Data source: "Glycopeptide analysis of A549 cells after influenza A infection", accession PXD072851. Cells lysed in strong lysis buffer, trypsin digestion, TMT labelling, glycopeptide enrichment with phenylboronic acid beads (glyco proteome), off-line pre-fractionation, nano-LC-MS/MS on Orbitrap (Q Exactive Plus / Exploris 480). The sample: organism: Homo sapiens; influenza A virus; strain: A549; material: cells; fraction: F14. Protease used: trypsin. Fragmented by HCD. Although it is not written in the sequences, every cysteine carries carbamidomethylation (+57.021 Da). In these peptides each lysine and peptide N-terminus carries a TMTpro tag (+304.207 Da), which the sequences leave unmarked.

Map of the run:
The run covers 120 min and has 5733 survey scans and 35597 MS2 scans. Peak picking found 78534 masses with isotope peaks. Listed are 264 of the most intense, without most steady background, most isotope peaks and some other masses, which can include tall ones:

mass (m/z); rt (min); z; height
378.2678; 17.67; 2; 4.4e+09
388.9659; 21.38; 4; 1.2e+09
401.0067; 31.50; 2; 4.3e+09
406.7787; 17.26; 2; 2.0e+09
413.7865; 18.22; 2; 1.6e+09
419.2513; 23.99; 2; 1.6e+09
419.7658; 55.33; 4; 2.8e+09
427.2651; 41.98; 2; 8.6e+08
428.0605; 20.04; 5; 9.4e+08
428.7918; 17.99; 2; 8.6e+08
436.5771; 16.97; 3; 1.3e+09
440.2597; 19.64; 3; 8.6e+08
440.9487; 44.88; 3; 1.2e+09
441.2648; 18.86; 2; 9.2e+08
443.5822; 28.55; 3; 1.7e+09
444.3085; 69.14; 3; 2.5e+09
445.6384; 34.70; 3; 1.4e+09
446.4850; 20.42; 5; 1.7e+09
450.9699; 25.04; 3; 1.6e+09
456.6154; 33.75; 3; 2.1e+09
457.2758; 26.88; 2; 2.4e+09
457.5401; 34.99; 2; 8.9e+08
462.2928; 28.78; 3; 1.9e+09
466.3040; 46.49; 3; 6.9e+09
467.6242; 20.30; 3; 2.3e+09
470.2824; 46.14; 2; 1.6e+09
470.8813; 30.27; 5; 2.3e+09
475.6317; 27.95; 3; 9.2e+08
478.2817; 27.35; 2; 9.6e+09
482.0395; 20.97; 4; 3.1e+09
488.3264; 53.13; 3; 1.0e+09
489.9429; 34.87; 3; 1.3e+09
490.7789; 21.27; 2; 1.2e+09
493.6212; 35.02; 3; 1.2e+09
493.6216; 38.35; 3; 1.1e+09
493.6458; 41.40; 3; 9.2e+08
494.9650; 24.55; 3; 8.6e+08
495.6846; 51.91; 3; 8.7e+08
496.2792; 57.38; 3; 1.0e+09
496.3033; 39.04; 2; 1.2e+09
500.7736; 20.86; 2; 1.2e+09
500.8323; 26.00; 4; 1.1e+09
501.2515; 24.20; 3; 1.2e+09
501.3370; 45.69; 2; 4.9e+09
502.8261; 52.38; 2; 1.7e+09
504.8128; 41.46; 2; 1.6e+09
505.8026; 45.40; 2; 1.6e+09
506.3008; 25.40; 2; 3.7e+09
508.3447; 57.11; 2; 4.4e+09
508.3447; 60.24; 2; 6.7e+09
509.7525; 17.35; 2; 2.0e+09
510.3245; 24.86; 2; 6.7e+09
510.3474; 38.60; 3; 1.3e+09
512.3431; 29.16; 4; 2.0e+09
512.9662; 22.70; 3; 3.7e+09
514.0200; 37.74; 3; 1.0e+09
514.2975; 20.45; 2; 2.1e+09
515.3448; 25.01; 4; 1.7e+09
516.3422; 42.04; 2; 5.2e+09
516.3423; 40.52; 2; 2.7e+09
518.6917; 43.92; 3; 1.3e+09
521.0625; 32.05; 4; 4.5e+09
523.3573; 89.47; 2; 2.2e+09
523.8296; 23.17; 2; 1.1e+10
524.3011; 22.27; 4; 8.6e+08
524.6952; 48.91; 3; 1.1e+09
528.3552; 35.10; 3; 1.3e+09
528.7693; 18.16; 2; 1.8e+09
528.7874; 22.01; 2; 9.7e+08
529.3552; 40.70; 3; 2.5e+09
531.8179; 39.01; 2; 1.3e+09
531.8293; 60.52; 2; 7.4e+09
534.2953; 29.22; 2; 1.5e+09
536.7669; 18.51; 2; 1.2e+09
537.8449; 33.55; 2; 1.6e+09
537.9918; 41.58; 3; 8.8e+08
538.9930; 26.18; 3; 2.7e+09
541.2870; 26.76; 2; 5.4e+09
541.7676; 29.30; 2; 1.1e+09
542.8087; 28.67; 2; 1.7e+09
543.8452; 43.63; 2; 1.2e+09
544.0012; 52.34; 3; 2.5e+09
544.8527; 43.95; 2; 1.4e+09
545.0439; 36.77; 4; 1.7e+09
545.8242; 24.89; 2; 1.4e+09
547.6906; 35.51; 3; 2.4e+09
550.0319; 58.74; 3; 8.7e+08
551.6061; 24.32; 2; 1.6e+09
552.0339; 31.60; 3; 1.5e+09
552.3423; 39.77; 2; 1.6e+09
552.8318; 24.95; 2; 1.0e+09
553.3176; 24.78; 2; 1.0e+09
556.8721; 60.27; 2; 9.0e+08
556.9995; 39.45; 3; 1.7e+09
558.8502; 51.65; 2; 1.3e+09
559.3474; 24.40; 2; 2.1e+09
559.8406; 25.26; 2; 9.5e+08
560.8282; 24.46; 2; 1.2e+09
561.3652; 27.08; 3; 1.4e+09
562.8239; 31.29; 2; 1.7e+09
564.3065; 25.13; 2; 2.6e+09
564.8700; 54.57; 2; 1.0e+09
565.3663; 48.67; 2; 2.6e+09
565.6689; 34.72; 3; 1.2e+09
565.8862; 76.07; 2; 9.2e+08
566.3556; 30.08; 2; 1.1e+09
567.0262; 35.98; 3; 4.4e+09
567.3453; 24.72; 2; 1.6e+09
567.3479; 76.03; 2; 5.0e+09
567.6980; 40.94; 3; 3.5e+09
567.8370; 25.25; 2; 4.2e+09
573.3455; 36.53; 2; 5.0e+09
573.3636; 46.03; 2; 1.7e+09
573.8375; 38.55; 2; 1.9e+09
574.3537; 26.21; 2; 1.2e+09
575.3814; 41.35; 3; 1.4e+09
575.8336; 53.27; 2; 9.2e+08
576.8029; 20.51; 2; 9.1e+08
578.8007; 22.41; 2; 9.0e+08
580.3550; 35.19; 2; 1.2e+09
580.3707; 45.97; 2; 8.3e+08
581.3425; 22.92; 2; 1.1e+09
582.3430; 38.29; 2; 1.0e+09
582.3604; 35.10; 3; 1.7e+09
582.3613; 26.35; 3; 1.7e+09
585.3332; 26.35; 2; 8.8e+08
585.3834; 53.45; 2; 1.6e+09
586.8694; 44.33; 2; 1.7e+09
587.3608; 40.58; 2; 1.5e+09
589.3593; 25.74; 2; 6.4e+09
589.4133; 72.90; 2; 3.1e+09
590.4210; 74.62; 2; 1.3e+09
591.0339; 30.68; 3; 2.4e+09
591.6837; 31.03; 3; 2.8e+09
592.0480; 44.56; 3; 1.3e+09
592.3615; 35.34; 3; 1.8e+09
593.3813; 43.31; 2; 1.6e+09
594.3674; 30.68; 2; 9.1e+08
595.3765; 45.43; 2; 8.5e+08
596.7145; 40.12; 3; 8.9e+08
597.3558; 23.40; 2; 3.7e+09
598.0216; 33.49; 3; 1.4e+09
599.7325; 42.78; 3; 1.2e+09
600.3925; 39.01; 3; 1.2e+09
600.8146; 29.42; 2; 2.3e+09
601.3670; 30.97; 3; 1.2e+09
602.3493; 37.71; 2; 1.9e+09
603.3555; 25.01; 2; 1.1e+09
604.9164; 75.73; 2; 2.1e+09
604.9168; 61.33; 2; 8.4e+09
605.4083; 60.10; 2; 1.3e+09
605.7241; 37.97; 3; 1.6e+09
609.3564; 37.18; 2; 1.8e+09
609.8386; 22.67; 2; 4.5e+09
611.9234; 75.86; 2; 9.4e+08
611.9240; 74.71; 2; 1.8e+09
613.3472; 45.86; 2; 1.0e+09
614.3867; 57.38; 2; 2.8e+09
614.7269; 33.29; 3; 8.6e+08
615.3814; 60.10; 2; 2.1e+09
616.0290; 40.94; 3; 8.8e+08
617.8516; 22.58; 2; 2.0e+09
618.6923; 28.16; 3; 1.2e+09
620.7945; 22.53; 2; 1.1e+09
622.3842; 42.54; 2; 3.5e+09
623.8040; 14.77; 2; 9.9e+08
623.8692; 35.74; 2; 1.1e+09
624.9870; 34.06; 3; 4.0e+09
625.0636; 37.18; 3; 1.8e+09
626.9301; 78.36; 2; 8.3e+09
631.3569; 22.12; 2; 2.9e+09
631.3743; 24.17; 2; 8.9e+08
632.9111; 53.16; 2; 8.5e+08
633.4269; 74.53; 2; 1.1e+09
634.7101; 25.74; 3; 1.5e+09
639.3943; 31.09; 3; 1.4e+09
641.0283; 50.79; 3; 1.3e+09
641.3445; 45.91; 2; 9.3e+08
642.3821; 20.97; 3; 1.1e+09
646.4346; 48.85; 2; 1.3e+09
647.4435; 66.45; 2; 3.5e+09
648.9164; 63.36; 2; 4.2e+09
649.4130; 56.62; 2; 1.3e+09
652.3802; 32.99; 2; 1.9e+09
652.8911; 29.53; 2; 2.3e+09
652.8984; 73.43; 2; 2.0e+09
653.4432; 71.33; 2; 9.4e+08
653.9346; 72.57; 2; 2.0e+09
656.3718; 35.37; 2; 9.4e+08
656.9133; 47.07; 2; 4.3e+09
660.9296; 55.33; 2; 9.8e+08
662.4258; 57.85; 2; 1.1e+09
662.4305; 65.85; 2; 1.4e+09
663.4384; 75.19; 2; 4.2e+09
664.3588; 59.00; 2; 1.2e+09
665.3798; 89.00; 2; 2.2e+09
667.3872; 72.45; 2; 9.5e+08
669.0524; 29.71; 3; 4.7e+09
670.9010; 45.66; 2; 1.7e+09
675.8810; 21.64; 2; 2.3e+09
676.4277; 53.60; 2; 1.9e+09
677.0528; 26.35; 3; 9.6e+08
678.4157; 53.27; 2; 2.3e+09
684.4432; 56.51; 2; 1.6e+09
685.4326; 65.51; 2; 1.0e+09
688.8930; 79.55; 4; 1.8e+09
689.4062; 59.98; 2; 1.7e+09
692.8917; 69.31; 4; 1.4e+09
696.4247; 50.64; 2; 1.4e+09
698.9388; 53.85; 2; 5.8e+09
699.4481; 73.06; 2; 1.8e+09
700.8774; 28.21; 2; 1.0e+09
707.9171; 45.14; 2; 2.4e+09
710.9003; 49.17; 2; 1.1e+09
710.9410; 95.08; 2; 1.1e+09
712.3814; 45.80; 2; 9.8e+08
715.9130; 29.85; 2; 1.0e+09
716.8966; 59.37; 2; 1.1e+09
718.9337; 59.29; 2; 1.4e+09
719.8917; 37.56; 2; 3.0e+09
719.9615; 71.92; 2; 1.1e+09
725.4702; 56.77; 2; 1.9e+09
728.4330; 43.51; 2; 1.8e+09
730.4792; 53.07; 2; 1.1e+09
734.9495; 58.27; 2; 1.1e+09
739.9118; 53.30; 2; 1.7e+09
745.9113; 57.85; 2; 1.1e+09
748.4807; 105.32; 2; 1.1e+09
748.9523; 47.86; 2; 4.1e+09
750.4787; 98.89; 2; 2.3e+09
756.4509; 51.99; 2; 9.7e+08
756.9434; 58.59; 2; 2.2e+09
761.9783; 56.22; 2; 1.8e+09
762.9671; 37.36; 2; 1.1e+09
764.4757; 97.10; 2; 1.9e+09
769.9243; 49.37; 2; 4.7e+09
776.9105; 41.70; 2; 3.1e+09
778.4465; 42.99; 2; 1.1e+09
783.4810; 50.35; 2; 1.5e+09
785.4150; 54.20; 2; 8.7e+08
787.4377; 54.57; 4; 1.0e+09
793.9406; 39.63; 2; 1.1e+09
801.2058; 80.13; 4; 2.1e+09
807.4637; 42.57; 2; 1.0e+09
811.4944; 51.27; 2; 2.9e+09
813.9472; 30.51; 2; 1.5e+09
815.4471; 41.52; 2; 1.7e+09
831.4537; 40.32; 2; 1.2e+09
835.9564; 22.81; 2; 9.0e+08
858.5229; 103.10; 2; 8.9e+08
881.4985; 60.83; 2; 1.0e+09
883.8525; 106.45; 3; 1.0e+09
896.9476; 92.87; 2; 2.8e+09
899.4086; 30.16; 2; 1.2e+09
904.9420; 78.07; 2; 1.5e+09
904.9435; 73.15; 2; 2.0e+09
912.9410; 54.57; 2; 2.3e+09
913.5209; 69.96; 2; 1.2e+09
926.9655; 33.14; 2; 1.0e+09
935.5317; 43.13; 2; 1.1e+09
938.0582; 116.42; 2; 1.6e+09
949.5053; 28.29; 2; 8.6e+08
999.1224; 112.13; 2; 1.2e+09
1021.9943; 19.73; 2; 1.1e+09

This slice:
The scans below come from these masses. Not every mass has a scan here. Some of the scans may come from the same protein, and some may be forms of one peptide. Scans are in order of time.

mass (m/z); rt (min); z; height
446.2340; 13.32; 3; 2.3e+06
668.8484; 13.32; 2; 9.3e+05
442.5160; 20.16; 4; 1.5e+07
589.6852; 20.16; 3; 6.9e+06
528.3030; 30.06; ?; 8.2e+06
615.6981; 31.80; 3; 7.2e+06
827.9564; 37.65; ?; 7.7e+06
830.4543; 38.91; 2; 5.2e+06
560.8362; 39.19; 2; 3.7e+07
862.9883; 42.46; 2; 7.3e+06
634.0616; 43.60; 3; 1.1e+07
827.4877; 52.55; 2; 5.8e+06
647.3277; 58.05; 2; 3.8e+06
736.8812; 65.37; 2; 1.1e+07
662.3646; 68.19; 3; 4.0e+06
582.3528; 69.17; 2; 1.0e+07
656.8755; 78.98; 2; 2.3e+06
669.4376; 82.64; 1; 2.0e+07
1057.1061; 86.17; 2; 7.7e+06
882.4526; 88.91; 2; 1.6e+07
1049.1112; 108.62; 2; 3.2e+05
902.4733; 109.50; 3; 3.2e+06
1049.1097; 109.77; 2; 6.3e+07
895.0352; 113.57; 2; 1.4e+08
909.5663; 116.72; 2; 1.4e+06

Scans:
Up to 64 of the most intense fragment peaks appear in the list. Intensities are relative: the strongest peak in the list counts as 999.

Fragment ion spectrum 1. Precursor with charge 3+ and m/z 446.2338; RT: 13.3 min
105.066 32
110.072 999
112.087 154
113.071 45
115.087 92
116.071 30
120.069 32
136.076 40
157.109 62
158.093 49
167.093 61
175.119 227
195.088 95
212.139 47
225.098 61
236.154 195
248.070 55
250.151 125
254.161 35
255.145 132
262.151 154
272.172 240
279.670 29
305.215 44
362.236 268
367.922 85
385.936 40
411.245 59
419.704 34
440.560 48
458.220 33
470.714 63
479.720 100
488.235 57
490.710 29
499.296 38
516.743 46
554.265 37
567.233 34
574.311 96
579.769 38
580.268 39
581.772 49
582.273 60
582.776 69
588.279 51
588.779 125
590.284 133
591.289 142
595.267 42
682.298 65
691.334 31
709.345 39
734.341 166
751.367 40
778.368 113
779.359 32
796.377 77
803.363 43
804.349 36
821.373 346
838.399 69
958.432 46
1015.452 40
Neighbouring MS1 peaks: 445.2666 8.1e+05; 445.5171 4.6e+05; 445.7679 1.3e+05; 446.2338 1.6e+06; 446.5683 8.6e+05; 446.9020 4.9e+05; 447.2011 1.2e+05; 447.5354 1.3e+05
Interpreted peaks:
y1 +R: 175.119
y2 +P: 272.172
y5 +CYR: 751.367
y6 +S: 838.399
y6^2: 419.704
y7^2 +H: 488.235
b1 +G: 362.236
b2 +H: 499.296
b2^2: 250.151
y1-18: 157.109
y1-17: 158.093
y2-18: 254.161
y2-17: 255.145
y3-17: 411.245
y4-17: 574.311
y5-17: 734.341
y6-17: 821.373
y7-17: 958.432
y7-17^2: 479.720
precursor-17^3: 440.560
internal HS: 225.098
internal SC: 248.070
internal SCYR: 567.233
immonium H: 110.072
immonium R-17: 112.087
immonium Y: 136.076
cleaved tag: 305.215
Peptide: GHSCYRPR
Chance of being right: 99%
Alternative assignments: nothing close
Protein: Small ribosomal subunit protein eS6 (RPS6, P62753)

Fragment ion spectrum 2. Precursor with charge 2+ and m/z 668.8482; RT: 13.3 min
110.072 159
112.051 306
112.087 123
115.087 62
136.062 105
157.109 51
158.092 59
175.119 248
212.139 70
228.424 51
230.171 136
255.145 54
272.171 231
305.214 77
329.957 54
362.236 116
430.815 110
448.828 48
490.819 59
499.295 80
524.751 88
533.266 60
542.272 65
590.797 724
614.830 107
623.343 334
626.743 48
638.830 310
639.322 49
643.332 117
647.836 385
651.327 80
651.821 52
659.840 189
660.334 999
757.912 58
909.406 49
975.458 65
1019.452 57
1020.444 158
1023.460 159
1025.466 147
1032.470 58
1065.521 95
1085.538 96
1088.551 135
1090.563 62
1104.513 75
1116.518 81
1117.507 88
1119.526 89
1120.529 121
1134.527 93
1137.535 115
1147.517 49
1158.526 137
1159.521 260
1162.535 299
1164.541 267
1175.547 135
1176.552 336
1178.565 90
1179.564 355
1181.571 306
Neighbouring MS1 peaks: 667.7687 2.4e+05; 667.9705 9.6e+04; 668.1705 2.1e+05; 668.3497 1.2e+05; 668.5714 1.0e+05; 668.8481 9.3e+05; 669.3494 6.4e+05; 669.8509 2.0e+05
Same neutral mass as scan 1, at another charge and at about the same time. Recurring here: that scan's b1, b2, y1 and y2.
Interpreted peaks:
y1 +R: 175.119
y2 +P: 272.171
y7: 975.458
b1 +G: 362.236
b2 +H: 499.295
b6: 1065.521
b6^2: 533.266
y1-18: 157.109
y1-17: 158.092
y2-17: 255.145
b6-17^2: 524.751
precursor-18^2: 659.840
precursor-17^2: 660.334
immonium H: 110.072
immonium R-17: 112.087
cleaved tag: 305.214
Peptide: GHSCYRPR
Chance of being right: 98%
Alternative assignments: nothing close
Protein: Small ribosomal subunit protein eS6 (RPS6, P62753)

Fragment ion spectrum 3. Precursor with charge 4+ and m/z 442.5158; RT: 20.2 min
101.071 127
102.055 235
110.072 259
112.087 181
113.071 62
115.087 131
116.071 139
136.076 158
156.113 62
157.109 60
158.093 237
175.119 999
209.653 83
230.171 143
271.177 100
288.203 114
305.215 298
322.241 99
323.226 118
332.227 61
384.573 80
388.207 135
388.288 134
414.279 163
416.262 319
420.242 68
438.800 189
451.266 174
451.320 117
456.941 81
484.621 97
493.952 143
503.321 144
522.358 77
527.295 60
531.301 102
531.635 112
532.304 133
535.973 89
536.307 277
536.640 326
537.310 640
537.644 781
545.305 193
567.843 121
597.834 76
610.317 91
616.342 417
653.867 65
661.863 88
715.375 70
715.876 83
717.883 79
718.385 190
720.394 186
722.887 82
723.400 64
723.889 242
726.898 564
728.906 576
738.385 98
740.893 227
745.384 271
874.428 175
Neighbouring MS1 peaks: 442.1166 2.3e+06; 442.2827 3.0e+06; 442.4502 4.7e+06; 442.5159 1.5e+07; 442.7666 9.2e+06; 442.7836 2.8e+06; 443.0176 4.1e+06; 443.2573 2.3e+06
Interpreted peaks:
y1 +R: 175.119
y2 +L: 288.203
y3 +Q: 416.262
y4 +E: 545.305
y5 +A: 616.342
y6 +E: 745.384
y7 +E: 874.428
y8^2 +K: 653.867
b4^3: 384.573
b6^3 +AE: 451.266
b7^3 +Q: 493.952
y1-18: 157.109
y1-17: 158.093
y2-17: 271.177
y4-18: 527.295
b2-17^2: 438.800
b3-17^2: 503.321
b4-17^2: 567.843
immonium Q: 101.071
immonium E: 102.055
immonium R-17: 112.087
cleaved tag: 305.215
Peptide: RKEEAEQLR
Chance of being right: 99%
Alternative assignments: nothing close
Protein: Inner centromere protein (INCENP, Q9NQS7)

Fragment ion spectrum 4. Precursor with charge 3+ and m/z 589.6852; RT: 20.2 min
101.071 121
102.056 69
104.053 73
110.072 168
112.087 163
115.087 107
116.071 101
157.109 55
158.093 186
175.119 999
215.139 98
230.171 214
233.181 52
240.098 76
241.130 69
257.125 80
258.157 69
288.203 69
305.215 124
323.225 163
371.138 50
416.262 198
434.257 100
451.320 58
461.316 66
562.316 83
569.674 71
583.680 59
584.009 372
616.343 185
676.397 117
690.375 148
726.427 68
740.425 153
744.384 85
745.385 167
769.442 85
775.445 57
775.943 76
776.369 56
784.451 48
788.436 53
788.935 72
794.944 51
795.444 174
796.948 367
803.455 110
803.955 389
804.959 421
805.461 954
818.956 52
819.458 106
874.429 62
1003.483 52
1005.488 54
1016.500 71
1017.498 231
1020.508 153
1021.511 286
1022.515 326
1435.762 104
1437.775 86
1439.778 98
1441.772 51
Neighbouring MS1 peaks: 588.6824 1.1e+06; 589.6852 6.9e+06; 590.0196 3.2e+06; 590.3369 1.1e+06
The same neutral mass as scan 3, in a different charge state and at about the same time. The peaks in common include scan 3's y1, y2, y3, y5, y6 and y7.
Interpreted peaks:
y1 +R: 175.119
y2 +L: 288.203
y3 +Q: 416.262
y5 +AE: 616.343
y6 +E: 745.385
y7 +E: 874.429
b1 +R: 461.316
b6^2: 676.397
b7^2 +Q: 740.425
y1-18: 157.109
y1-17: 158.093
precursor-18^3: 583.680
precursor-17^3: 584.009
immonium Q: 101.071
immonium E: 102.056
immonium R-17: 112.087
cleaved tag: 305.215
Peptide: RKEEAEQLR
Chance of being right: 99%
Alternative assignments: nothing close
Protein: Inner centromere protein (INCENP, Q9NQS7)

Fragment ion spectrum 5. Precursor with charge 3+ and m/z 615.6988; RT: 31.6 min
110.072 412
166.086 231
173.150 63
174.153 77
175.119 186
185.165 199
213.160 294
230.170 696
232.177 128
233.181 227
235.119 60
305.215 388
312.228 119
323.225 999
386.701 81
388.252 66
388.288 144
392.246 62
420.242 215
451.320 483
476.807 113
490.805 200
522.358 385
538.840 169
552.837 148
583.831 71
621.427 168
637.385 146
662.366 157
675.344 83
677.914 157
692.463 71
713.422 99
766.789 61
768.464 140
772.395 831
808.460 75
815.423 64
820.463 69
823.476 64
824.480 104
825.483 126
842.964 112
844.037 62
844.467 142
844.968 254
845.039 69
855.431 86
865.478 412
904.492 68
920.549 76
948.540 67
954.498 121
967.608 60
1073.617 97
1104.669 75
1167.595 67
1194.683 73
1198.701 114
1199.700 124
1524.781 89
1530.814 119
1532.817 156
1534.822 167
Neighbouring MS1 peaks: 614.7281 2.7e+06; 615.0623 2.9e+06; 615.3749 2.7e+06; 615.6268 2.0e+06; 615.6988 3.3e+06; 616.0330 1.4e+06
Interpreted peaks:
y1 +K: 451.320
y2 +A: 522.358
y3 +D: 637.385
y5 +PM: 865.478
y7^2 +KQ: 713.422
b1 +D: 420.242
b3^2 +KQ: 490.805
b6^2 +PMD: 662.366
a1: 392.246
cleaved tag: 305.215
Peptide: DKQPMDAK
Chance of being right: 95%
Alternative assignments: nothing close
Protein: Hereditary hemochromatosis protein (HFE, Q30201)

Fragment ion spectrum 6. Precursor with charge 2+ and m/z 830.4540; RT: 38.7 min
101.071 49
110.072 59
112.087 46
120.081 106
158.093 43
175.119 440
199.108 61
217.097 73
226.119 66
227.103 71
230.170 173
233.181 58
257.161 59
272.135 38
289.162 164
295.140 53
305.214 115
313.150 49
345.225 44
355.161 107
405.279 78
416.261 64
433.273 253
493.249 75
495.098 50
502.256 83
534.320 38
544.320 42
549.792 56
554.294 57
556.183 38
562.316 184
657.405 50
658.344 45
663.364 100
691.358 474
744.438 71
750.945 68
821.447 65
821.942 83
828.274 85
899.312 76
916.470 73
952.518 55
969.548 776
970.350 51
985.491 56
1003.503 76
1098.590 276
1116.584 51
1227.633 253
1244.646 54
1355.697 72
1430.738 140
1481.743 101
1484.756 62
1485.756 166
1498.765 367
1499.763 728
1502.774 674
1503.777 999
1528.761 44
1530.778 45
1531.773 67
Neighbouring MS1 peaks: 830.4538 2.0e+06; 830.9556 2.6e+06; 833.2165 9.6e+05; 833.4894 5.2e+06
Interpreted peaks:
y1 +R: 175.119
y3 +AV: 345.225
y4 +A: 416.261
y5 +Q: 544.320
y6 +L: 657.405
y7 +S: 744.438
y9 +PQ: 969.548
y10 +E: 1098.590
y11 +E: 1227.633
b1 +Q: 433.273
b2 +E: 562.316
b3 +E: 691.358
b5 +PQ: 916.470
b6 +S: 1003.503
b7 +L: 1116.584
b8 +Q: 1244.646
y1-17: 158.093
y2-17: 257.161
y9-17: 952.518
b6-18: 985.491
a1: 405.279
a2: 534.320
a3: 663.364
precursor-18^2: 821.447
precursor-17^2: 821.942
internal EP-28: 199.108
internal PQ: 226.119
internal EP: 227.103
internal PQS-18: 295.140
internal PQS: 313.150
internal EPQ: 355.161
internal PQSLQ: 554.294
immonium Q: 101.071
immonium R-17: 112.087
cleaved tag: 305.214
Peptide: QEEPQSLQAAVR
Chance of being right: 99%
Alternative assignments: nothing close
Protein: Protein PML (PML, P29590)

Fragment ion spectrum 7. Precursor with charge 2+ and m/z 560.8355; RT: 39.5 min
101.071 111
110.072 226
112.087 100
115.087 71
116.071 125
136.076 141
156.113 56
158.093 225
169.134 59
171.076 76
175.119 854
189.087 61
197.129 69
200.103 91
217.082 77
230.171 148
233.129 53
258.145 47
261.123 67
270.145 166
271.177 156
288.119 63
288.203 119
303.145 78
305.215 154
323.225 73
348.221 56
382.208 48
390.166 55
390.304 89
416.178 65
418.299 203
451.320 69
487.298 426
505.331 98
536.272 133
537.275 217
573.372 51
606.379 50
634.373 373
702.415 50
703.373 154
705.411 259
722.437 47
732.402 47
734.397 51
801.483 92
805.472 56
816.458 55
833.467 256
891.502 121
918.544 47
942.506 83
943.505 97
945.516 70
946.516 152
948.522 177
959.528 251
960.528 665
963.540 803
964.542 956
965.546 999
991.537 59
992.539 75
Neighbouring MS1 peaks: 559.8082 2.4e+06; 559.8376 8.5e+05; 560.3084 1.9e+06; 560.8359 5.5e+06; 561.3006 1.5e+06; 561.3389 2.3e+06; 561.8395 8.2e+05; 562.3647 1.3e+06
Interpreted peaks:
y1 +R: 175.119
y2 +L: 288.203
y4 +AQ: 487.298
y6 +SE: 703.373
b1 +L: 418.299
b2 +S: 505.331
b3 +E: 634.373
b4 +A: 705.411
b5 +Q: 833.467
y1-17: 158.093
y2-17: 271.177
a1: 390.304
a3: 606.379
a5: 805.472
internal SEA: 288.119
internal SEAQ: 416.178
immonium Q: 101.071
immonium R-17: 112.087
cleaved tag: 305.215
Peptide: LSEAQLR
Chance of being right: 99%
Alternative assignments: nothing close
Protein: Sphingomyelin phosphodiesterase 4 (SMPD4, Q9NXE4) (or a close relative)

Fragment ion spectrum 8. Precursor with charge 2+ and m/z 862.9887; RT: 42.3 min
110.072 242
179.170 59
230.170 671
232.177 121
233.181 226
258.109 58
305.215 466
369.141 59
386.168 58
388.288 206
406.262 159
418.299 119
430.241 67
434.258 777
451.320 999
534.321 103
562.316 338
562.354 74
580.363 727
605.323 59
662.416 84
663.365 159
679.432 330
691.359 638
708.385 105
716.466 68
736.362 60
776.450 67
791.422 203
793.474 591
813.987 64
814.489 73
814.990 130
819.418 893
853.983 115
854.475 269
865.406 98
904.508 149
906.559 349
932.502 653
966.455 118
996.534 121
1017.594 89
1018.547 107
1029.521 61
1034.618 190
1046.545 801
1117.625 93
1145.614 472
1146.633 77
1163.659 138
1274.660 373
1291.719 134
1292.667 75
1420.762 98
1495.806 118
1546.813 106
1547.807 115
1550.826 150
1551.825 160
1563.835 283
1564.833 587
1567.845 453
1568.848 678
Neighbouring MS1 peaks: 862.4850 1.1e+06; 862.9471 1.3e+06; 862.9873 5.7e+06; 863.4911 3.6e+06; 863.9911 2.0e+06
Interpreted peaks:
y1 +K: 451.320
y2 +E: 580.363
y3 +V: 679.432
y4 +N: 793.474
y5 +L: 906.559
y6 +Q: 1034.618
y7 +E: 1163.659
y8 +Q: 1291.719
b1 +E: 434.258
b2 +Q: 562.316
b3 +E: 691.359
b4 +Q: 819.418
b5 +L: 932.502
b6 +N: 1046.545
b7 +V: 1145.614
b8 +E: 1274.660
y2-18: 562.354
y4-17: 776.450
y6-17: 1017.594
y7-17: 1146.633
b6-17: 1029.521
a1: 406.262
a2: 534.321
a3: 663.365
a4: 791.422
a5: 904.508
a6: 1018.547
a7: 1117.625
precursor-18^2: 853.983
precursor-17^2: 854.475
internal QE: 258.109
internal QEQ: 386.168
cleaved tag: 305.215
Peptide: EQEQLNVEK
Chance of being right: 99%
Alternative assignments: nothing close
Protein: Thyroid receptor-interacting protein 11 (TRIP11, Q15643)

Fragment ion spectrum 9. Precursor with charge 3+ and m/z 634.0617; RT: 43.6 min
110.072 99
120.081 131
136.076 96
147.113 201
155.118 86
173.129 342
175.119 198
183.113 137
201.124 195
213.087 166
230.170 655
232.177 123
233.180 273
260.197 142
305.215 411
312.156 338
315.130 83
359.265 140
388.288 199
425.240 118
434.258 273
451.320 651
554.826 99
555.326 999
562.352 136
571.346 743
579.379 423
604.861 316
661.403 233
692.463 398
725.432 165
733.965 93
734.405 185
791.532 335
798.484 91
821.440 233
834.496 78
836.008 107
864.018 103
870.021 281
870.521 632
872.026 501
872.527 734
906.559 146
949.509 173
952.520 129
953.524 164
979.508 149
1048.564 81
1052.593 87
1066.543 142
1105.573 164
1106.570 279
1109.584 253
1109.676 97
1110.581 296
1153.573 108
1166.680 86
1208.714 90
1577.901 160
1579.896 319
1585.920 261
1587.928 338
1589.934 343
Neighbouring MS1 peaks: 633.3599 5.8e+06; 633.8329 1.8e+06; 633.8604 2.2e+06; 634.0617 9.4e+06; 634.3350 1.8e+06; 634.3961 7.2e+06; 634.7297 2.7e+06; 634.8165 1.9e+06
Interpreted peaks:
y1 +K: 451.320
y2 +Q: 579.379
y3 +L: 692.463
y4 +V: 791.532
y5 +D: 906.559
y7^2 +KQ: 733.965
b1 +E: 434.258
b4^2 +KQD: 555.326
b5 +V: 1208.714
b5^2: 604.861
b6^2 +L: 661.403
b7^2 +Q: 725.432
y2-17: 562.352
cleaved tag: 305.215
Peptide: EKQDVLQK
Chance of being right: 99%
Alternative assignments: nothing close
Protein: Thyroid receptor-interacting protein 11 (TRIP11, Q15643)

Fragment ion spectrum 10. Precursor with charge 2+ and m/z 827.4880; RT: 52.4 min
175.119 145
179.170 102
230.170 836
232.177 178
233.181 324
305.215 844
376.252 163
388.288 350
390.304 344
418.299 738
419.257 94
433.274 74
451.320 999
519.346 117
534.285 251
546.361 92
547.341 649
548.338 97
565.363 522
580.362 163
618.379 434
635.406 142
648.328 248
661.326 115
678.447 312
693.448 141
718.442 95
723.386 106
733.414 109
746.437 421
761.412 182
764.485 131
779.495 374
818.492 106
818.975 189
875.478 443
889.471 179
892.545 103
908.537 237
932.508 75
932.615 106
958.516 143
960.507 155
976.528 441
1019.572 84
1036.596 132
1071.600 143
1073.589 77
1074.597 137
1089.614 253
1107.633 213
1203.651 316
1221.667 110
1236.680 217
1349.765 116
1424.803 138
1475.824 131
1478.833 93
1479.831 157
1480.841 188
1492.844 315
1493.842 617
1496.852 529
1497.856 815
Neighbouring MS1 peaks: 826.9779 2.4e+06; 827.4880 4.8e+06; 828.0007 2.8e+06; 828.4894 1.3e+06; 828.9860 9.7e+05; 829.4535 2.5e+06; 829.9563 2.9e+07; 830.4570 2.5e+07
Interpreted peaks:
y1 +K: 451.320
y2 +N: 565.363
y3 +L: 678.447
y4 +T: 779.495
y5 +E: 908.537
y6 +Q: 1036.596
y7 +A: 1107.633
y8 +E: 1236.680
b1 +L: 418.299
b2 +E: 547.341
b3 +A: 618.379
b4 +Q: 746.437
b5 +E: 875.478
b6 +T: 976.528
b7 +L: 1089.614
b8 +N: 1203.651
y2-17: 548.338
y6-17: 1019.572
b6-18: 958.516
b7-18: 1071.600
a1: 390.304
a2: 519.346
a4: 718.442
precursor-17^2: 818.975
cleaved tag: 305.215
Peptide: LEAQETLNK
Chance of being right: 99%
Alternative assignments: nothing close
Protein: Golgi integral membrane protein 4 (GOLIM4, O00461)

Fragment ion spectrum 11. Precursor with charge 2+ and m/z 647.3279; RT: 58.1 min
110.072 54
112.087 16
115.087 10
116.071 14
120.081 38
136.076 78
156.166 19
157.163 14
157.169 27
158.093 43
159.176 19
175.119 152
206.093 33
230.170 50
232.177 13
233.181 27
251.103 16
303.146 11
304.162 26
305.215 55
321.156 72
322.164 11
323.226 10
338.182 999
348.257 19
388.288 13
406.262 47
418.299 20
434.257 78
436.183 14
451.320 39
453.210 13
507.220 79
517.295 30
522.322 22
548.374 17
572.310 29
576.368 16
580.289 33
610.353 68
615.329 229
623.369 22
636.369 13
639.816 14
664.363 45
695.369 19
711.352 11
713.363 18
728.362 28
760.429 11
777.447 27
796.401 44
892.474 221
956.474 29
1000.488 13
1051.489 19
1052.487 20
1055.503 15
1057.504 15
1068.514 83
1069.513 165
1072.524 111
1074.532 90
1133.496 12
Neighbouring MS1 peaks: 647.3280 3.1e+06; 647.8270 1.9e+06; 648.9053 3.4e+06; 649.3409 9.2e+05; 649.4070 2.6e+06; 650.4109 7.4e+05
Interpreted peaks:
y1 +R: 175.119
y2 +Y: 338.182
y3 +D: 453.210
y5 +FL: 713.363
b1 +E: 434.257
b3 +M[Oxidation]F: 728.362
b5 +LD: 956.474
y1-17: 158.093
y2-17: 321.156
y3-17: 436.183
y6-64: 796.401
b2-64: 517.295
b3-64: 664.363
b4-64: 777.447
b5-64: 892.474
a1: 406.262
precursor-64^2: 615.329
immonium R-17: 112.087
immonium F: 120.081
immonium Y: 136.076
cleaved tag: 305.215
Peptide: EM[Oxidation]FLDYR
Chance of being right: 99%
Alternative assignments: nothing close
Protein: ADP-ribosylation factor-like protein 2-binding protein (ARL2BP, Q9Y2Y0)

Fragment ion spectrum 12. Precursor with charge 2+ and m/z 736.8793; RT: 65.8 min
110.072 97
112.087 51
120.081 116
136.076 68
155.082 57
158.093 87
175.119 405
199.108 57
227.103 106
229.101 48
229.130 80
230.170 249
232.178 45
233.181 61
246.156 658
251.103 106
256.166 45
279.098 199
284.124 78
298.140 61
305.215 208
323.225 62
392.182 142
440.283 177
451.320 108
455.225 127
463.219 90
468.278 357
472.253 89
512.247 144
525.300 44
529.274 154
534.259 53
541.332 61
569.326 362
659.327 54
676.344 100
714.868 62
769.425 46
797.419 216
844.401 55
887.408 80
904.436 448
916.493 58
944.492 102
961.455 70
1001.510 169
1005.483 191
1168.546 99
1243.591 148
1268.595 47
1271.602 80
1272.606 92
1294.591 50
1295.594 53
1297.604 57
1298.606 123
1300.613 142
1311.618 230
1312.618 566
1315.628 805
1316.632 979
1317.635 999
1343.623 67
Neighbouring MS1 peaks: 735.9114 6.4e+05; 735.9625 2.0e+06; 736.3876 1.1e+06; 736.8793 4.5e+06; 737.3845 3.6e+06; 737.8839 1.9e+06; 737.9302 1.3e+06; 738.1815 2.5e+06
Interpreted peaks:
y1 +R: 175.119
y2 +A: 246.156
y4 +PE: 472.253
y5 +G: 529.274
y6 +F: 676.344
y8 +PM: 904.436
y9 +T: 1005.483
b1 +Y: 468.278
b2 +T: 569.326
b4 +PM: 797.419
b5 +F: 944.492
b6 +G: 1001.510
y1-17: 158.093
y2-17: 229.130
y4-17: 455.225
y5-17: 512.247
y8-17: 887.408
a1: 440.283
a2: 541.332
a4: 769.425
a5: 916.493
internal GPE: 284.124
internal PEA: 298.140
immonium R-17: 112.087
immonium F: 120.081
immonium Y: 136.076
cleaved tag: 305.215
Peptide: YTPMFGPEAR
Chance of being right: 99%
Alternative assignments: nothing close
Protein: Sphingomyelin phosphodiesterase 4 (SMPD4, Q9NXE4)

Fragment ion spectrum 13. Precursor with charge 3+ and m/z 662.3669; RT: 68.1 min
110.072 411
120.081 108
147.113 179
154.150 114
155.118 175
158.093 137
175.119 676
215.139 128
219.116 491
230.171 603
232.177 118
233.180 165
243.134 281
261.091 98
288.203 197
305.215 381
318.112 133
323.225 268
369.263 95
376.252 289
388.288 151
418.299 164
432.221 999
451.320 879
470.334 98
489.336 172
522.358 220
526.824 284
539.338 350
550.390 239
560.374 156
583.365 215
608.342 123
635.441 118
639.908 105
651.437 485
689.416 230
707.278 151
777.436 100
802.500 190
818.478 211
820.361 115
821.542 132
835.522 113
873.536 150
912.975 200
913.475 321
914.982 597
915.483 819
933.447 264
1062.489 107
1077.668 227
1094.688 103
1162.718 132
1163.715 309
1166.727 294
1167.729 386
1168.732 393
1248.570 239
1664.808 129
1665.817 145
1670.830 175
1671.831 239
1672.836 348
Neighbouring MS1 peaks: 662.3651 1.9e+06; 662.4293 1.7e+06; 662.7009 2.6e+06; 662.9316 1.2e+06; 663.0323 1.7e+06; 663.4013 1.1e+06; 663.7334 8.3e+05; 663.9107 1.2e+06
Interpreted peaks:
y1 +R: 175.119
y3 +QE: 432.221
y5 +CD: 707.278
y6 +I: 820.361
y7 +L: 933.447
y8 +E: 1062.489
y9 +W: 1248.570
b1^2 +K: 369.263
b3^2 +WE: 526.824
b4^2 +L: 583.365
b5^2 +I: 639.908
b7^2 +CD: 777.436
y1-17: 158.093
cleaved tag: 305.215
Peptide: KWELICDQER
Chance of being right: 99%
Alternative assignments: nothing close
Protein: Formin-like protein 2 (FMNL2, Q96PY5) (or a close relative)

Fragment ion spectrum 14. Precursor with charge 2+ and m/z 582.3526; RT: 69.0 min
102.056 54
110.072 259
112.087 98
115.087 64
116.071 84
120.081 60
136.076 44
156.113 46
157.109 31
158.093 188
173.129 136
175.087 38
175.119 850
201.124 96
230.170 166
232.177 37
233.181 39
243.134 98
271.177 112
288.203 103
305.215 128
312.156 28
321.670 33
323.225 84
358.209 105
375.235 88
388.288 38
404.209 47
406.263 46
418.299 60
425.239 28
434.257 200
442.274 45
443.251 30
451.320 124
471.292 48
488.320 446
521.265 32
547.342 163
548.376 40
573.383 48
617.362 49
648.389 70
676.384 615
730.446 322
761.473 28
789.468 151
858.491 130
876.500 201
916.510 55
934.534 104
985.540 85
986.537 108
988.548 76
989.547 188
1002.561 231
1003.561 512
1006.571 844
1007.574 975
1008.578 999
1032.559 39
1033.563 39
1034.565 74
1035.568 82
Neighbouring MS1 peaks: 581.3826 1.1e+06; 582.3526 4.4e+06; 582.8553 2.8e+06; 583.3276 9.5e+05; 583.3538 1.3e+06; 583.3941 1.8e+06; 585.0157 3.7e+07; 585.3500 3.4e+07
Interpreted peaks:
y1 +R: 175.119
y2 +L: 288.203
y3 +S: 375.235
y4 +I: 488.320
y5 +E: 617.362
y6 +L: 730.446
b1 +E: 434.257
b2 +L: 547.342
b3 +E: 676.384
b4 +I: 789.468
b5 +S: 876.500
y1-18: 157.109
y1-17: 158.093
y2-17: 271.177
y3-17: 358.209
y4-17: 471.292
b5-18: 858.491
a1: 406.263
a3: 648.389
a4: 761.473
internal LEIS: 443.251
immonium E: 102.056
immonium R-17: 112.087
cleaved tag: 305.215
Peptide: ELEISLR
Chance of being right: 50%
Alternative assignments: EIELSIR, 50%
Mass alone cannot separate the I and L versions.
Protein: Formin-like protein 2 (FMNL2, Q96PY5) (or a close relative)

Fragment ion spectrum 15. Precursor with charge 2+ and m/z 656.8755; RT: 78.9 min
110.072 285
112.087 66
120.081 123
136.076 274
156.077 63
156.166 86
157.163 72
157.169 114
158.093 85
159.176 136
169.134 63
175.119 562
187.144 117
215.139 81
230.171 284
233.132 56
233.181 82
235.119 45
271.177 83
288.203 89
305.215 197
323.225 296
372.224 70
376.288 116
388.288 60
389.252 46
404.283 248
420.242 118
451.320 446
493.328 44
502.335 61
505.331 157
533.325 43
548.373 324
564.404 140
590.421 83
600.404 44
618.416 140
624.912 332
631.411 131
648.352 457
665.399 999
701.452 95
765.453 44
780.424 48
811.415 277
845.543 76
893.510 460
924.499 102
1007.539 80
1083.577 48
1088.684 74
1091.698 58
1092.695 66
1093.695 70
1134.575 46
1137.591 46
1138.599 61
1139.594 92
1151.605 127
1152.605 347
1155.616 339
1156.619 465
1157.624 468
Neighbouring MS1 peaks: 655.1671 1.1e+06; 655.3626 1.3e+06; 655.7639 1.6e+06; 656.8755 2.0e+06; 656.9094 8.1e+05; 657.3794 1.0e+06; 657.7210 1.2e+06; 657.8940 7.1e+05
Interpreted peaks:
y1 +R: 175.119
y2 +I: 288.203
y3 +T: 389.252
y4 +L: 502.335
y5 +Y: 665.399
y6 +D: 780.424
y7 +L: 893.510
b1 +D: 420.242
b2 +L: 533.325
b3 +D: 648.352
b4 +Y: 811.415
b5 +L: 924.499
y1-17: 158.093
y2-17: 271.177
y3-17: 372.224
b6-18: 1007.539
a2: 505.331
immonium R-17: 112.087
immonium Y: 136.076
cleaved tag: 305.215
Peptide: DLDYLTIR
Chance of being right: 99%
Alternative assignments: nothing close
Protein: 5-taurinomethyluridine-[tRNA] synthase subunit MTO1, mitochondrial (MTO1, Q9Y2Z2)

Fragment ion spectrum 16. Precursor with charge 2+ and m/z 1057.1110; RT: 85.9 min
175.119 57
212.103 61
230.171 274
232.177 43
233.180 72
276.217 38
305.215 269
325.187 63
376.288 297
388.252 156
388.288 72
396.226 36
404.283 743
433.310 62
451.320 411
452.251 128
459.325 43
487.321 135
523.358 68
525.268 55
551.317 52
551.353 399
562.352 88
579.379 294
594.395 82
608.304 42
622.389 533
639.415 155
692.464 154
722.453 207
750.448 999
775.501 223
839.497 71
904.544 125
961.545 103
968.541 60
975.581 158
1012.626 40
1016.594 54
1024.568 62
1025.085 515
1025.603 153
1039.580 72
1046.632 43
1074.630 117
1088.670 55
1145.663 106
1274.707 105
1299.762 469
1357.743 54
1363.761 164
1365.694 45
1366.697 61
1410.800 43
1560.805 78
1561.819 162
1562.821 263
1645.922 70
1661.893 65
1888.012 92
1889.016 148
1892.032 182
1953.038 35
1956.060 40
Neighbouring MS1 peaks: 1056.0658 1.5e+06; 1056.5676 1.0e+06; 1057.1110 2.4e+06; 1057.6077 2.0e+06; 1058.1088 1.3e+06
Interpreted peaks:
y1 +K: 451.320
y2 +Q: 579.379
y3 +I: 692.464
y4 +M[Oxidation]: 839.497
y5 +E: 968.541
y6 +A: 1039.580
y9 +PNL: 1363.761
b1 +V: 404.283
b2 +F: 551.353
b3 +A: 622.389
b4 +Q: 750.448
b6 +PN: 961.545
b7 +L: 1074.630
b8 +A: 1145.663
b9 +E: 1274.707
y1-18: 433.310
y2-17: 562.352
y4-64: 775.501
y5-64: 904.544
y6-64: 975.581
y7-64: 1088.670
y9-64: 1299.762
y12-64: 1645.922
b10-64: 1357.743
a1: 376.288
a2: 523.358
a3: 594.395
a4: 722.453
a7: 1046.632
internal PN: 212.103
internal PNL: 325.187
internal PNLA: 396.226
internal PNLAE: 525.268
cleaved tag: 305.215
Peptide: VFAQPNLAEM[Oxidation]IQK
Chance of being right: 90%
Alternative assignments: nothing close
Protein: Sphingomyelin phosphodiesterase 4 (SMPD4, Q9NXE4)

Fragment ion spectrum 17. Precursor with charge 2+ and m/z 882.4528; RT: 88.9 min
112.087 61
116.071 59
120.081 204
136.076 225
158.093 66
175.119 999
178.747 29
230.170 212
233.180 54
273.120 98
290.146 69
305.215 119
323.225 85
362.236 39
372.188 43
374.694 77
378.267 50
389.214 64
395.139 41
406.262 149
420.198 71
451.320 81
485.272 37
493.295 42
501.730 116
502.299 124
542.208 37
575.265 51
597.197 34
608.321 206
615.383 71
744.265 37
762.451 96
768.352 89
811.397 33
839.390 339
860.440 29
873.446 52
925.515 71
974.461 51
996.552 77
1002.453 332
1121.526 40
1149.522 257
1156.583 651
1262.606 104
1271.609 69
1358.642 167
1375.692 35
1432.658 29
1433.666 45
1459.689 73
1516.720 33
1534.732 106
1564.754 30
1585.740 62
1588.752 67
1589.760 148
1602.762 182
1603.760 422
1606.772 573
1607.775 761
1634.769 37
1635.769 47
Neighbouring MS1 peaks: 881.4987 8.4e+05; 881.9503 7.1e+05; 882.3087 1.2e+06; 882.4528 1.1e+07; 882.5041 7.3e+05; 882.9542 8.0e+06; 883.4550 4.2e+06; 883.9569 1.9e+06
Interpreted peaks:
y1 +R: 175.119
y2 +D: 290.146
y3 +V: 389.214
y4 +L: 502.299
y5 +I: 615.383
y6 +F: 762.451
y7 +Y: 925.515
y8 +A: 996.552
y9 +C: 1156.583
y10 +D: 1271.609
y11 +S: 1358.642
b1 +T: 406.262
b2 +S: 493.295
b3 +D: 608.321
b4 +C: 768.352
b5 +A: 839.390
b6 +Y: 1002.453
b7 +F: 1149.522
b8 +I: 1262.606
b9 +L: 1375.692
y1-17: 158.093
y2-17: 273.120
y3-17: 372.188
y4-17: 485.272
a1: 378.267
a5: 811.397
a6: 974.461
a7: 1121.526
precursor-18^2: 873.446
internal CAY: 395.139
internal CAYF: 542.208
immonium R-17: 112.087
immonium F: 120.081
immonium Y: 136.076
cleaved tag: 305.215
Peptide: TSDCAYFILVDR
Chance of being right: 99%
Alternative assignments: nothing close
Protein: Sphingomyelin phosphodiesterase 4 (SMPD4, Q9NXE4)

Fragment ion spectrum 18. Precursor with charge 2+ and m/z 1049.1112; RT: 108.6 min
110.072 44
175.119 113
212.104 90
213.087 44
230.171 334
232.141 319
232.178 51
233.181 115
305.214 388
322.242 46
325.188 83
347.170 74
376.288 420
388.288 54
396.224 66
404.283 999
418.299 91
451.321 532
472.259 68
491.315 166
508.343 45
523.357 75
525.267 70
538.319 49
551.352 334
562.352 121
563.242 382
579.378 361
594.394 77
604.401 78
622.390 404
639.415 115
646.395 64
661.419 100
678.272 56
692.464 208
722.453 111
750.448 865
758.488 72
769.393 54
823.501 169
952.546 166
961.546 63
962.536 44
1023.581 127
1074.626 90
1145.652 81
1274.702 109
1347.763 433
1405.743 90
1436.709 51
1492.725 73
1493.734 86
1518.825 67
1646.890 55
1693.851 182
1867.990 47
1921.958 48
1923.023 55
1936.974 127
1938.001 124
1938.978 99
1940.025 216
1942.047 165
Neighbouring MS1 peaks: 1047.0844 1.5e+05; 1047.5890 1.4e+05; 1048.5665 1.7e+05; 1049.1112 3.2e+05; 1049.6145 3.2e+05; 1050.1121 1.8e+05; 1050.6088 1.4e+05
Relative to scan 16, this peptide measures about 16.00 Da lighter. Recurring here: that scan's b3, b4, b6, b7, b9, y1, y2 and y3. Shifted by that mass: scan 16's y4 to 823.501, y5 to 952.546, y6 to 1023.581, y9 to 1347.763.
Interpreted peaks:
y1 +K: 451.321
y2 +Q: 579.378
y3 +I: 692.464
y4 +M: 823.501
y5 +E: 952.546
y6 +A: 1023.581
y9 +PNL: 1347.763
b1 +V: 404.283
b2 +F: 551.352
b3 +A: 622.390
b4 +Q: 750.448
b6 +PN: 961.546
b7 +L: 1074.626
b9 +AE: 1274.702
b10 +M: 1405.743
b11 +I: 1518.825
b12 +Q: 1646.890
y2-17: 562.352
a1: 376.288
a2: 523.357
a3: 594.394
a4: 722.453
internal PN: 212.104
internal PNL: 325.188
internal FAQ: 347.170
internal PNLA: 396.224
internal PNLAE: 525.267
cleaved tag: 305.214
Peptide: VFAQPNLAEMIQK
Chance of being right: 99%
Alternative assignments: nothing close
Protein: Sphingomyelin phosphodiesterase 4 (SMPD4, Q9NXE4)

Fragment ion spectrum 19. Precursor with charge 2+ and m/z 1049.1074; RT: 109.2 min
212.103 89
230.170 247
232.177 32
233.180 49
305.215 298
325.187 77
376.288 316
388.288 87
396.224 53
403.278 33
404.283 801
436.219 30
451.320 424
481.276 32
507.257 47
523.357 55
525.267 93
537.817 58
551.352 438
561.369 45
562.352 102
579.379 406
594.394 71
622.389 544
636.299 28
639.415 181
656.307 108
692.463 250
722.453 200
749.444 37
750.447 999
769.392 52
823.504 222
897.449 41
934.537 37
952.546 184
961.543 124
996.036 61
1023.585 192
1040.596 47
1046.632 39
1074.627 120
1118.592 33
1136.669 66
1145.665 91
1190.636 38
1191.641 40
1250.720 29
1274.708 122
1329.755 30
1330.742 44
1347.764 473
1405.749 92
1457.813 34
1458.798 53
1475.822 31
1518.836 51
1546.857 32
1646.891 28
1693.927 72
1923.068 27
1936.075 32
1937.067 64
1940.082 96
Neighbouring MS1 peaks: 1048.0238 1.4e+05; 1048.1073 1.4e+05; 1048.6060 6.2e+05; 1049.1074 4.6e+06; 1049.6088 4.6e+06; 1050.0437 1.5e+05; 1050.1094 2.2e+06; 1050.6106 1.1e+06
Same precursor as scan 18. The peaks in common include that scan's b12, y1, y2, y3, y4, y5, y6 and y9.
Interpreted peaks:
y1 +K: 451.320
y2 +Q: 579.379
y3 +I: 692.463
y4 +M: 823.504
y5 +E: 952.546
y6 +A: 1023.585
y7 +L: 1136.669
y8 +N: 1250.720
y9 +P: 1347.764
y10 +Q: 1475.822
y11 +A: 1546.857
y12 +F: 1693.927
b1 +V: 404.283
b2 +F: 551.352
b3 +A: 622.389
b4 +Q: 750.447
b6 +PN: 961.543
b7 +L: 1074.627
b8 +A: 1145.665
b9 +E: 1274.708
b10 +M: 1405.749
b11 +I: 1518.836
b12 +Q: 1646.891
y2-18: 561.369
y2-17: 562.352
y5-18: 934.537
y9-18: 1329.755
y9-17: 1330.742
y10-18: 1457.813
y10-17: 1458.798
a1: 376.288
a2: 523.357
a3: 594.394
a4: 722.453
a7: 1046.632
precursor-17^2: 1040.596
internal PN: 212.103
internal PNL: 325.187
internal PNLA: 396.224
internal PNLAE: 525.267
internal PNLAEM: 656.307
cleaved tag: 305.215
Peptide: VFAQPNLAEMIQK
Chance of being right: 99%
Alternative assignments: nothing close
Protein: Sphingomyelin phosphodiesterase 4 (SMPD4, Q9NXE4)

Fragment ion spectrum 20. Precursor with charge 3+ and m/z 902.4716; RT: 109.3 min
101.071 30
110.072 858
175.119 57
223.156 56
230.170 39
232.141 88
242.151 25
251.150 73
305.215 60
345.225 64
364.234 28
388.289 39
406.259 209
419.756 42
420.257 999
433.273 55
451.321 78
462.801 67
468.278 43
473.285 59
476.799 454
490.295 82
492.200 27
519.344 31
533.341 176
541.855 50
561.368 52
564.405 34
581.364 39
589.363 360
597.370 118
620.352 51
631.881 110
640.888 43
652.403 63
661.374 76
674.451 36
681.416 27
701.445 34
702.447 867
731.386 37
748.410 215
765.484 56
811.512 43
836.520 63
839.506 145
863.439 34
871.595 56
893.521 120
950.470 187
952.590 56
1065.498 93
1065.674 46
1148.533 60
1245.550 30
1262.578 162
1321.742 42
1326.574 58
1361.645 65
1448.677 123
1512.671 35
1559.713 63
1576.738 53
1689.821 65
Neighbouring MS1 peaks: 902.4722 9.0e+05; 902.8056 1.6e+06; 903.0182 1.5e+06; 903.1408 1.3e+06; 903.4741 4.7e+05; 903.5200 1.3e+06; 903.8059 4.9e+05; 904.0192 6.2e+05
Interpreted peaks:
y1 +R: 175.119
y2 +G: 232.141
y3 +L: 345.225
y4 +Q: 473.285
y5 +F: 620.352
y6 +Q: 748.410
y7 +D: 863.439
y8 +S: 950.470
y9 +D: 1065.498
y11 +NM[Oxidation]: 1326.574
y13 +SV: 1512.671
b1 +Q: 433.273
b2 +G: 490.295
b3 +V: 589.363
b4 +L: 702.447
b5 +H: 839.506
b5^2: 420.257
b6 +L: 952.590
b6^2: 476.799
b7 +L: 1065.674
b7^2: 533.341
b8^2 +Q: 597.370
b9^2 +S: 640.888
y6-17: 731.386
y10-64: 1148.533
y11-64: 1262.578
y12-64: 1361.645
y13-64: 1448.677
y14-64: 1576.738
y15-64: 1689.821
b9-18^2: 631.881
b10-18^2: 681.416
a3: 561.368
a4: 674.451
a5: 811.512
internal LH-28: 223.156
internal LQ: 242.151
internal LH: 251.150
internal LHL: 364.234
immonium Q: 101.071
immonium H: 110.072
cleaved tag: 305.215
Peptide: QGVLHLLQSVNM[Oxidation]DSDQFQLGR
Chance of being right: 99%
Alternative assignments: nothing close
Protein: Unconventional myosin-Ie (MYO1E, Q12965)

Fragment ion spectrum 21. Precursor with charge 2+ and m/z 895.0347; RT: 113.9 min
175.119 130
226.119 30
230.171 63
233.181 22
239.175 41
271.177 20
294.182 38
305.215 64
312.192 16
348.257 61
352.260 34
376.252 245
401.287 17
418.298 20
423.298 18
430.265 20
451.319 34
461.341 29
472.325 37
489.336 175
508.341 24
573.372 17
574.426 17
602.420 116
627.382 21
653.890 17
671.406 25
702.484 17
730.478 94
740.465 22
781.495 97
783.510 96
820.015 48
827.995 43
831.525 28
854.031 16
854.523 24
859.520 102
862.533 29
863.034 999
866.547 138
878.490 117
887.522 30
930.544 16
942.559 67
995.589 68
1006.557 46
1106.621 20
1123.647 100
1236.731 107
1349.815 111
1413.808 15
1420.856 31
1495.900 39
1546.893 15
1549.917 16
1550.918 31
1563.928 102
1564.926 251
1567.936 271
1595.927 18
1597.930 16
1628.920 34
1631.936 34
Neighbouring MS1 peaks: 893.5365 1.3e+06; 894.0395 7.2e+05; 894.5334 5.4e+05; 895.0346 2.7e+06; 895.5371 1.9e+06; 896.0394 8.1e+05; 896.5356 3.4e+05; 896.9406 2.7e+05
Interpreted peaks:
y1 +R: 175.119
y3 +LL: 401.287
y4 +A: 472.325
y5 +T: 573.372
y7 +PL: 783.510
y8 +M[Oxidation]: 930.544
y12: 1413.808
b1 +A: 376.252
b2 +L: 489.336
b3 +L: 602.420
b4 +Q: 730.478
b5 +E: 859.520
b6 +M[Oxidation]: 1006.557
y2-17: 271.177
y8-64: 866.547
y9-64: 995.589
y10-64: 1123.647
y11-64: 1236.731
y12-64: 1349.815
b6-64: 942.559
b12-17: 1597.930
a1: 348.257
a2: 461.341
a3: 574.426
a4: 702.484
a5: 831.525
precursor-64^2: 863.034
internal PLT-18: 294.182
internal PLT: 312.192
cleaved tag: 305.215
Peptide: ALLQEM[Oxidation]PLTALLR
Chance of being right: 99%
Alternative assignments: nothing close
Protein: RNA-binding protein RO60 (RO60, P10155)

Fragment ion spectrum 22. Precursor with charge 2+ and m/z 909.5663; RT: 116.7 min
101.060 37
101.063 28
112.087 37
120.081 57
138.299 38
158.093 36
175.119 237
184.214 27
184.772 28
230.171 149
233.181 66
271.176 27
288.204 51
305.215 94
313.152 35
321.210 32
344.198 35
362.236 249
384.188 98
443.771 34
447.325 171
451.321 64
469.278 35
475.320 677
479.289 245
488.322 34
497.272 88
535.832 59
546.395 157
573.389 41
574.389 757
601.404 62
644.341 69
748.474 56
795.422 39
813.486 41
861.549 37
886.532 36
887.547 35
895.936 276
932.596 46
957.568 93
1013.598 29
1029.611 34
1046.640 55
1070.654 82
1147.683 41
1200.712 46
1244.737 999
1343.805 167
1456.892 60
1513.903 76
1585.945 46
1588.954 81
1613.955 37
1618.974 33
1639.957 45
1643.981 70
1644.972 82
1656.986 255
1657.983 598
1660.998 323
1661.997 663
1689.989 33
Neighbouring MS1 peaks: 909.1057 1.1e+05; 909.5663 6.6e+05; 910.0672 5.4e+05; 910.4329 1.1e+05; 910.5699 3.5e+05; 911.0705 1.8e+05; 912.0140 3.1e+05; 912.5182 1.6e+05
Interpreted peaks:
y1 +R: 175.119
y2 +L: 288.204
y4 +TV: 488.322
y5 +I: 601.404
y6 +F: 748.474
y7 +I: 861.549
y8 +A: 932.596
y9 +N: 1046.640
y10 +T: 1147.683
y11 +P: 1244.737
y12 +V: 1343.805
y13 +L: 1456.892
b1 +G: 362.236
b2 +L: 475.320
b3 +V: 574.389
b6 +PTN: 886.532
b7 +A: 957.568
b8 +I: 1070.654
y1-17: 158.093
y2-17: 271.176
y9-17: 1029.611
b12-17: 1513.903
a2: 447.325
a3: 546.395
internal PTN: 313.152
internal PTNA: 384.188
internal PTNAI: 497.272
internal PTNAIF: 644.341
immonium R-17: 112.087
immonium F: 120.081
cleaved tag: 305.215
Peptide: GLVPTNAIFITVLR
Chance of being right: 99%
Alternative assignments: nothing close
Protein: Galactosylceramide sulfotransferase (GAL3ST1, Q99999)

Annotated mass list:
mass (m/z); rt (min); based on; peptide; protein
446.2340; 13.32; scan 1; GHSCYRPR; RPS6
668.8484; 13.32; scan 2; GHSCYRPR; RPS6
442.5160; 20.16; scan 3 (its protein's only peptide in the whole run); RKEEAEQLR; INCENP (rests on one peptide)
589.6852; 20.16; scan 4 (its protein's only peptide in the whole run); RKEEAEQLR; INCENP (rests on one peptide)
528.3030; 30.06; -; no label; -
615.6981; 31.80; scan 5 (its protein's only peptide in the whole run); DKQPMDAK; HFE (rests on one peptide)
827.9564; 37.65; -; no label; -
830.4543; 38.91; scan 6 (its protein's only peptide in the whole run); QEEPQSLQAAVR; PML (rests on one peptide)
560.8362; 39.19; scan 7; LSEAQLR; SMPD4 (or a close relative)
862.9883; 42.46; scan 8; EQEQLNVEK; TRIP11
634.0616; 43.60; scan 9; EKQDVLQK; TRIP11
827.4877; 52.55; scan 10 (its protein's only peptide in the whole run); LEAQETLNK; GOLIM4 (rests on one peptide)
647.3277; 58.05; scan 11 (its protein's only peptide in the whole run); EM[Oxidation]FLDYR; ARL2BP (rests on one peptide)
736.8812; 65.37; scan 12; YTPMFGPEAR; SMPD4
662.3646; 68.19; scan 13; KWELICDQER; FMNL2 (or a close relative)
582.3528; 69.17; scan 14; ELEISLR (I or L uncertain); FMNL2 (or a close relative)
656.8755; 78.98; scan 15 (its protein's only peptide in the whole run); DLDYLTIR; MTO1 (rests on one peptide)
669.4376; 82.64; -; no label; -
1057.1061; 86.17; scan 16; VFAQPNLAEM[Oxidation]IQK; SMPD4
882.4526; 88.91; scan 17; TSDCAYFILVDR; SMPD4
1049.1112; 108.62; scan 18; VFAQPNLAEMIQK; SMPD4
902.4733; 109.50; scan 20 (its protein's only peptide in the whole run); QGVLHLLQSVNM[Oxidation]DSDQFQLGR; MYO1E (rests on one peptide)
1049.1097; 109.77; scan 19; VFAQPNLAEMIQK; SMPD4
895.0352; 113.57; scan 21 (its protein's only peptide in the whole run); ALLQEM[Oxidation]PLTALLR; RO60 (rests on one peptide)
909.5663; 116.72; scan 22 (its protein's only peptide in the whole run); GLVPTNAIFITVLR; GAL3ST1 (rests on one peptide)

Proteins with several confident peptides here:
- Scans 7, 12, 16, 17, 18 and 19: 4 peptides of Sphingomyelin phosphodiesterase 4 (SMPD4, Q9NXE4). These scans cover residues 218-229, 511-523, 581-590 and 671-677 of its 866 residues. 1 of the peptides could also come from a close relative.
- Scans 8 and 9: 2 peptides of Thyroid receptor-interacting protein 11 (TRIP11, Q15643). These scans cover residues 335-343 and 1400-1407 of its 1979 residues.
- Scans 13 and 14: 2 peptides of Formin-like protein 2 (FMNL2, Q96PY5). These scans cover residues 60-69 and 109-115 of its 1086 residues. Each could also come from a close relative.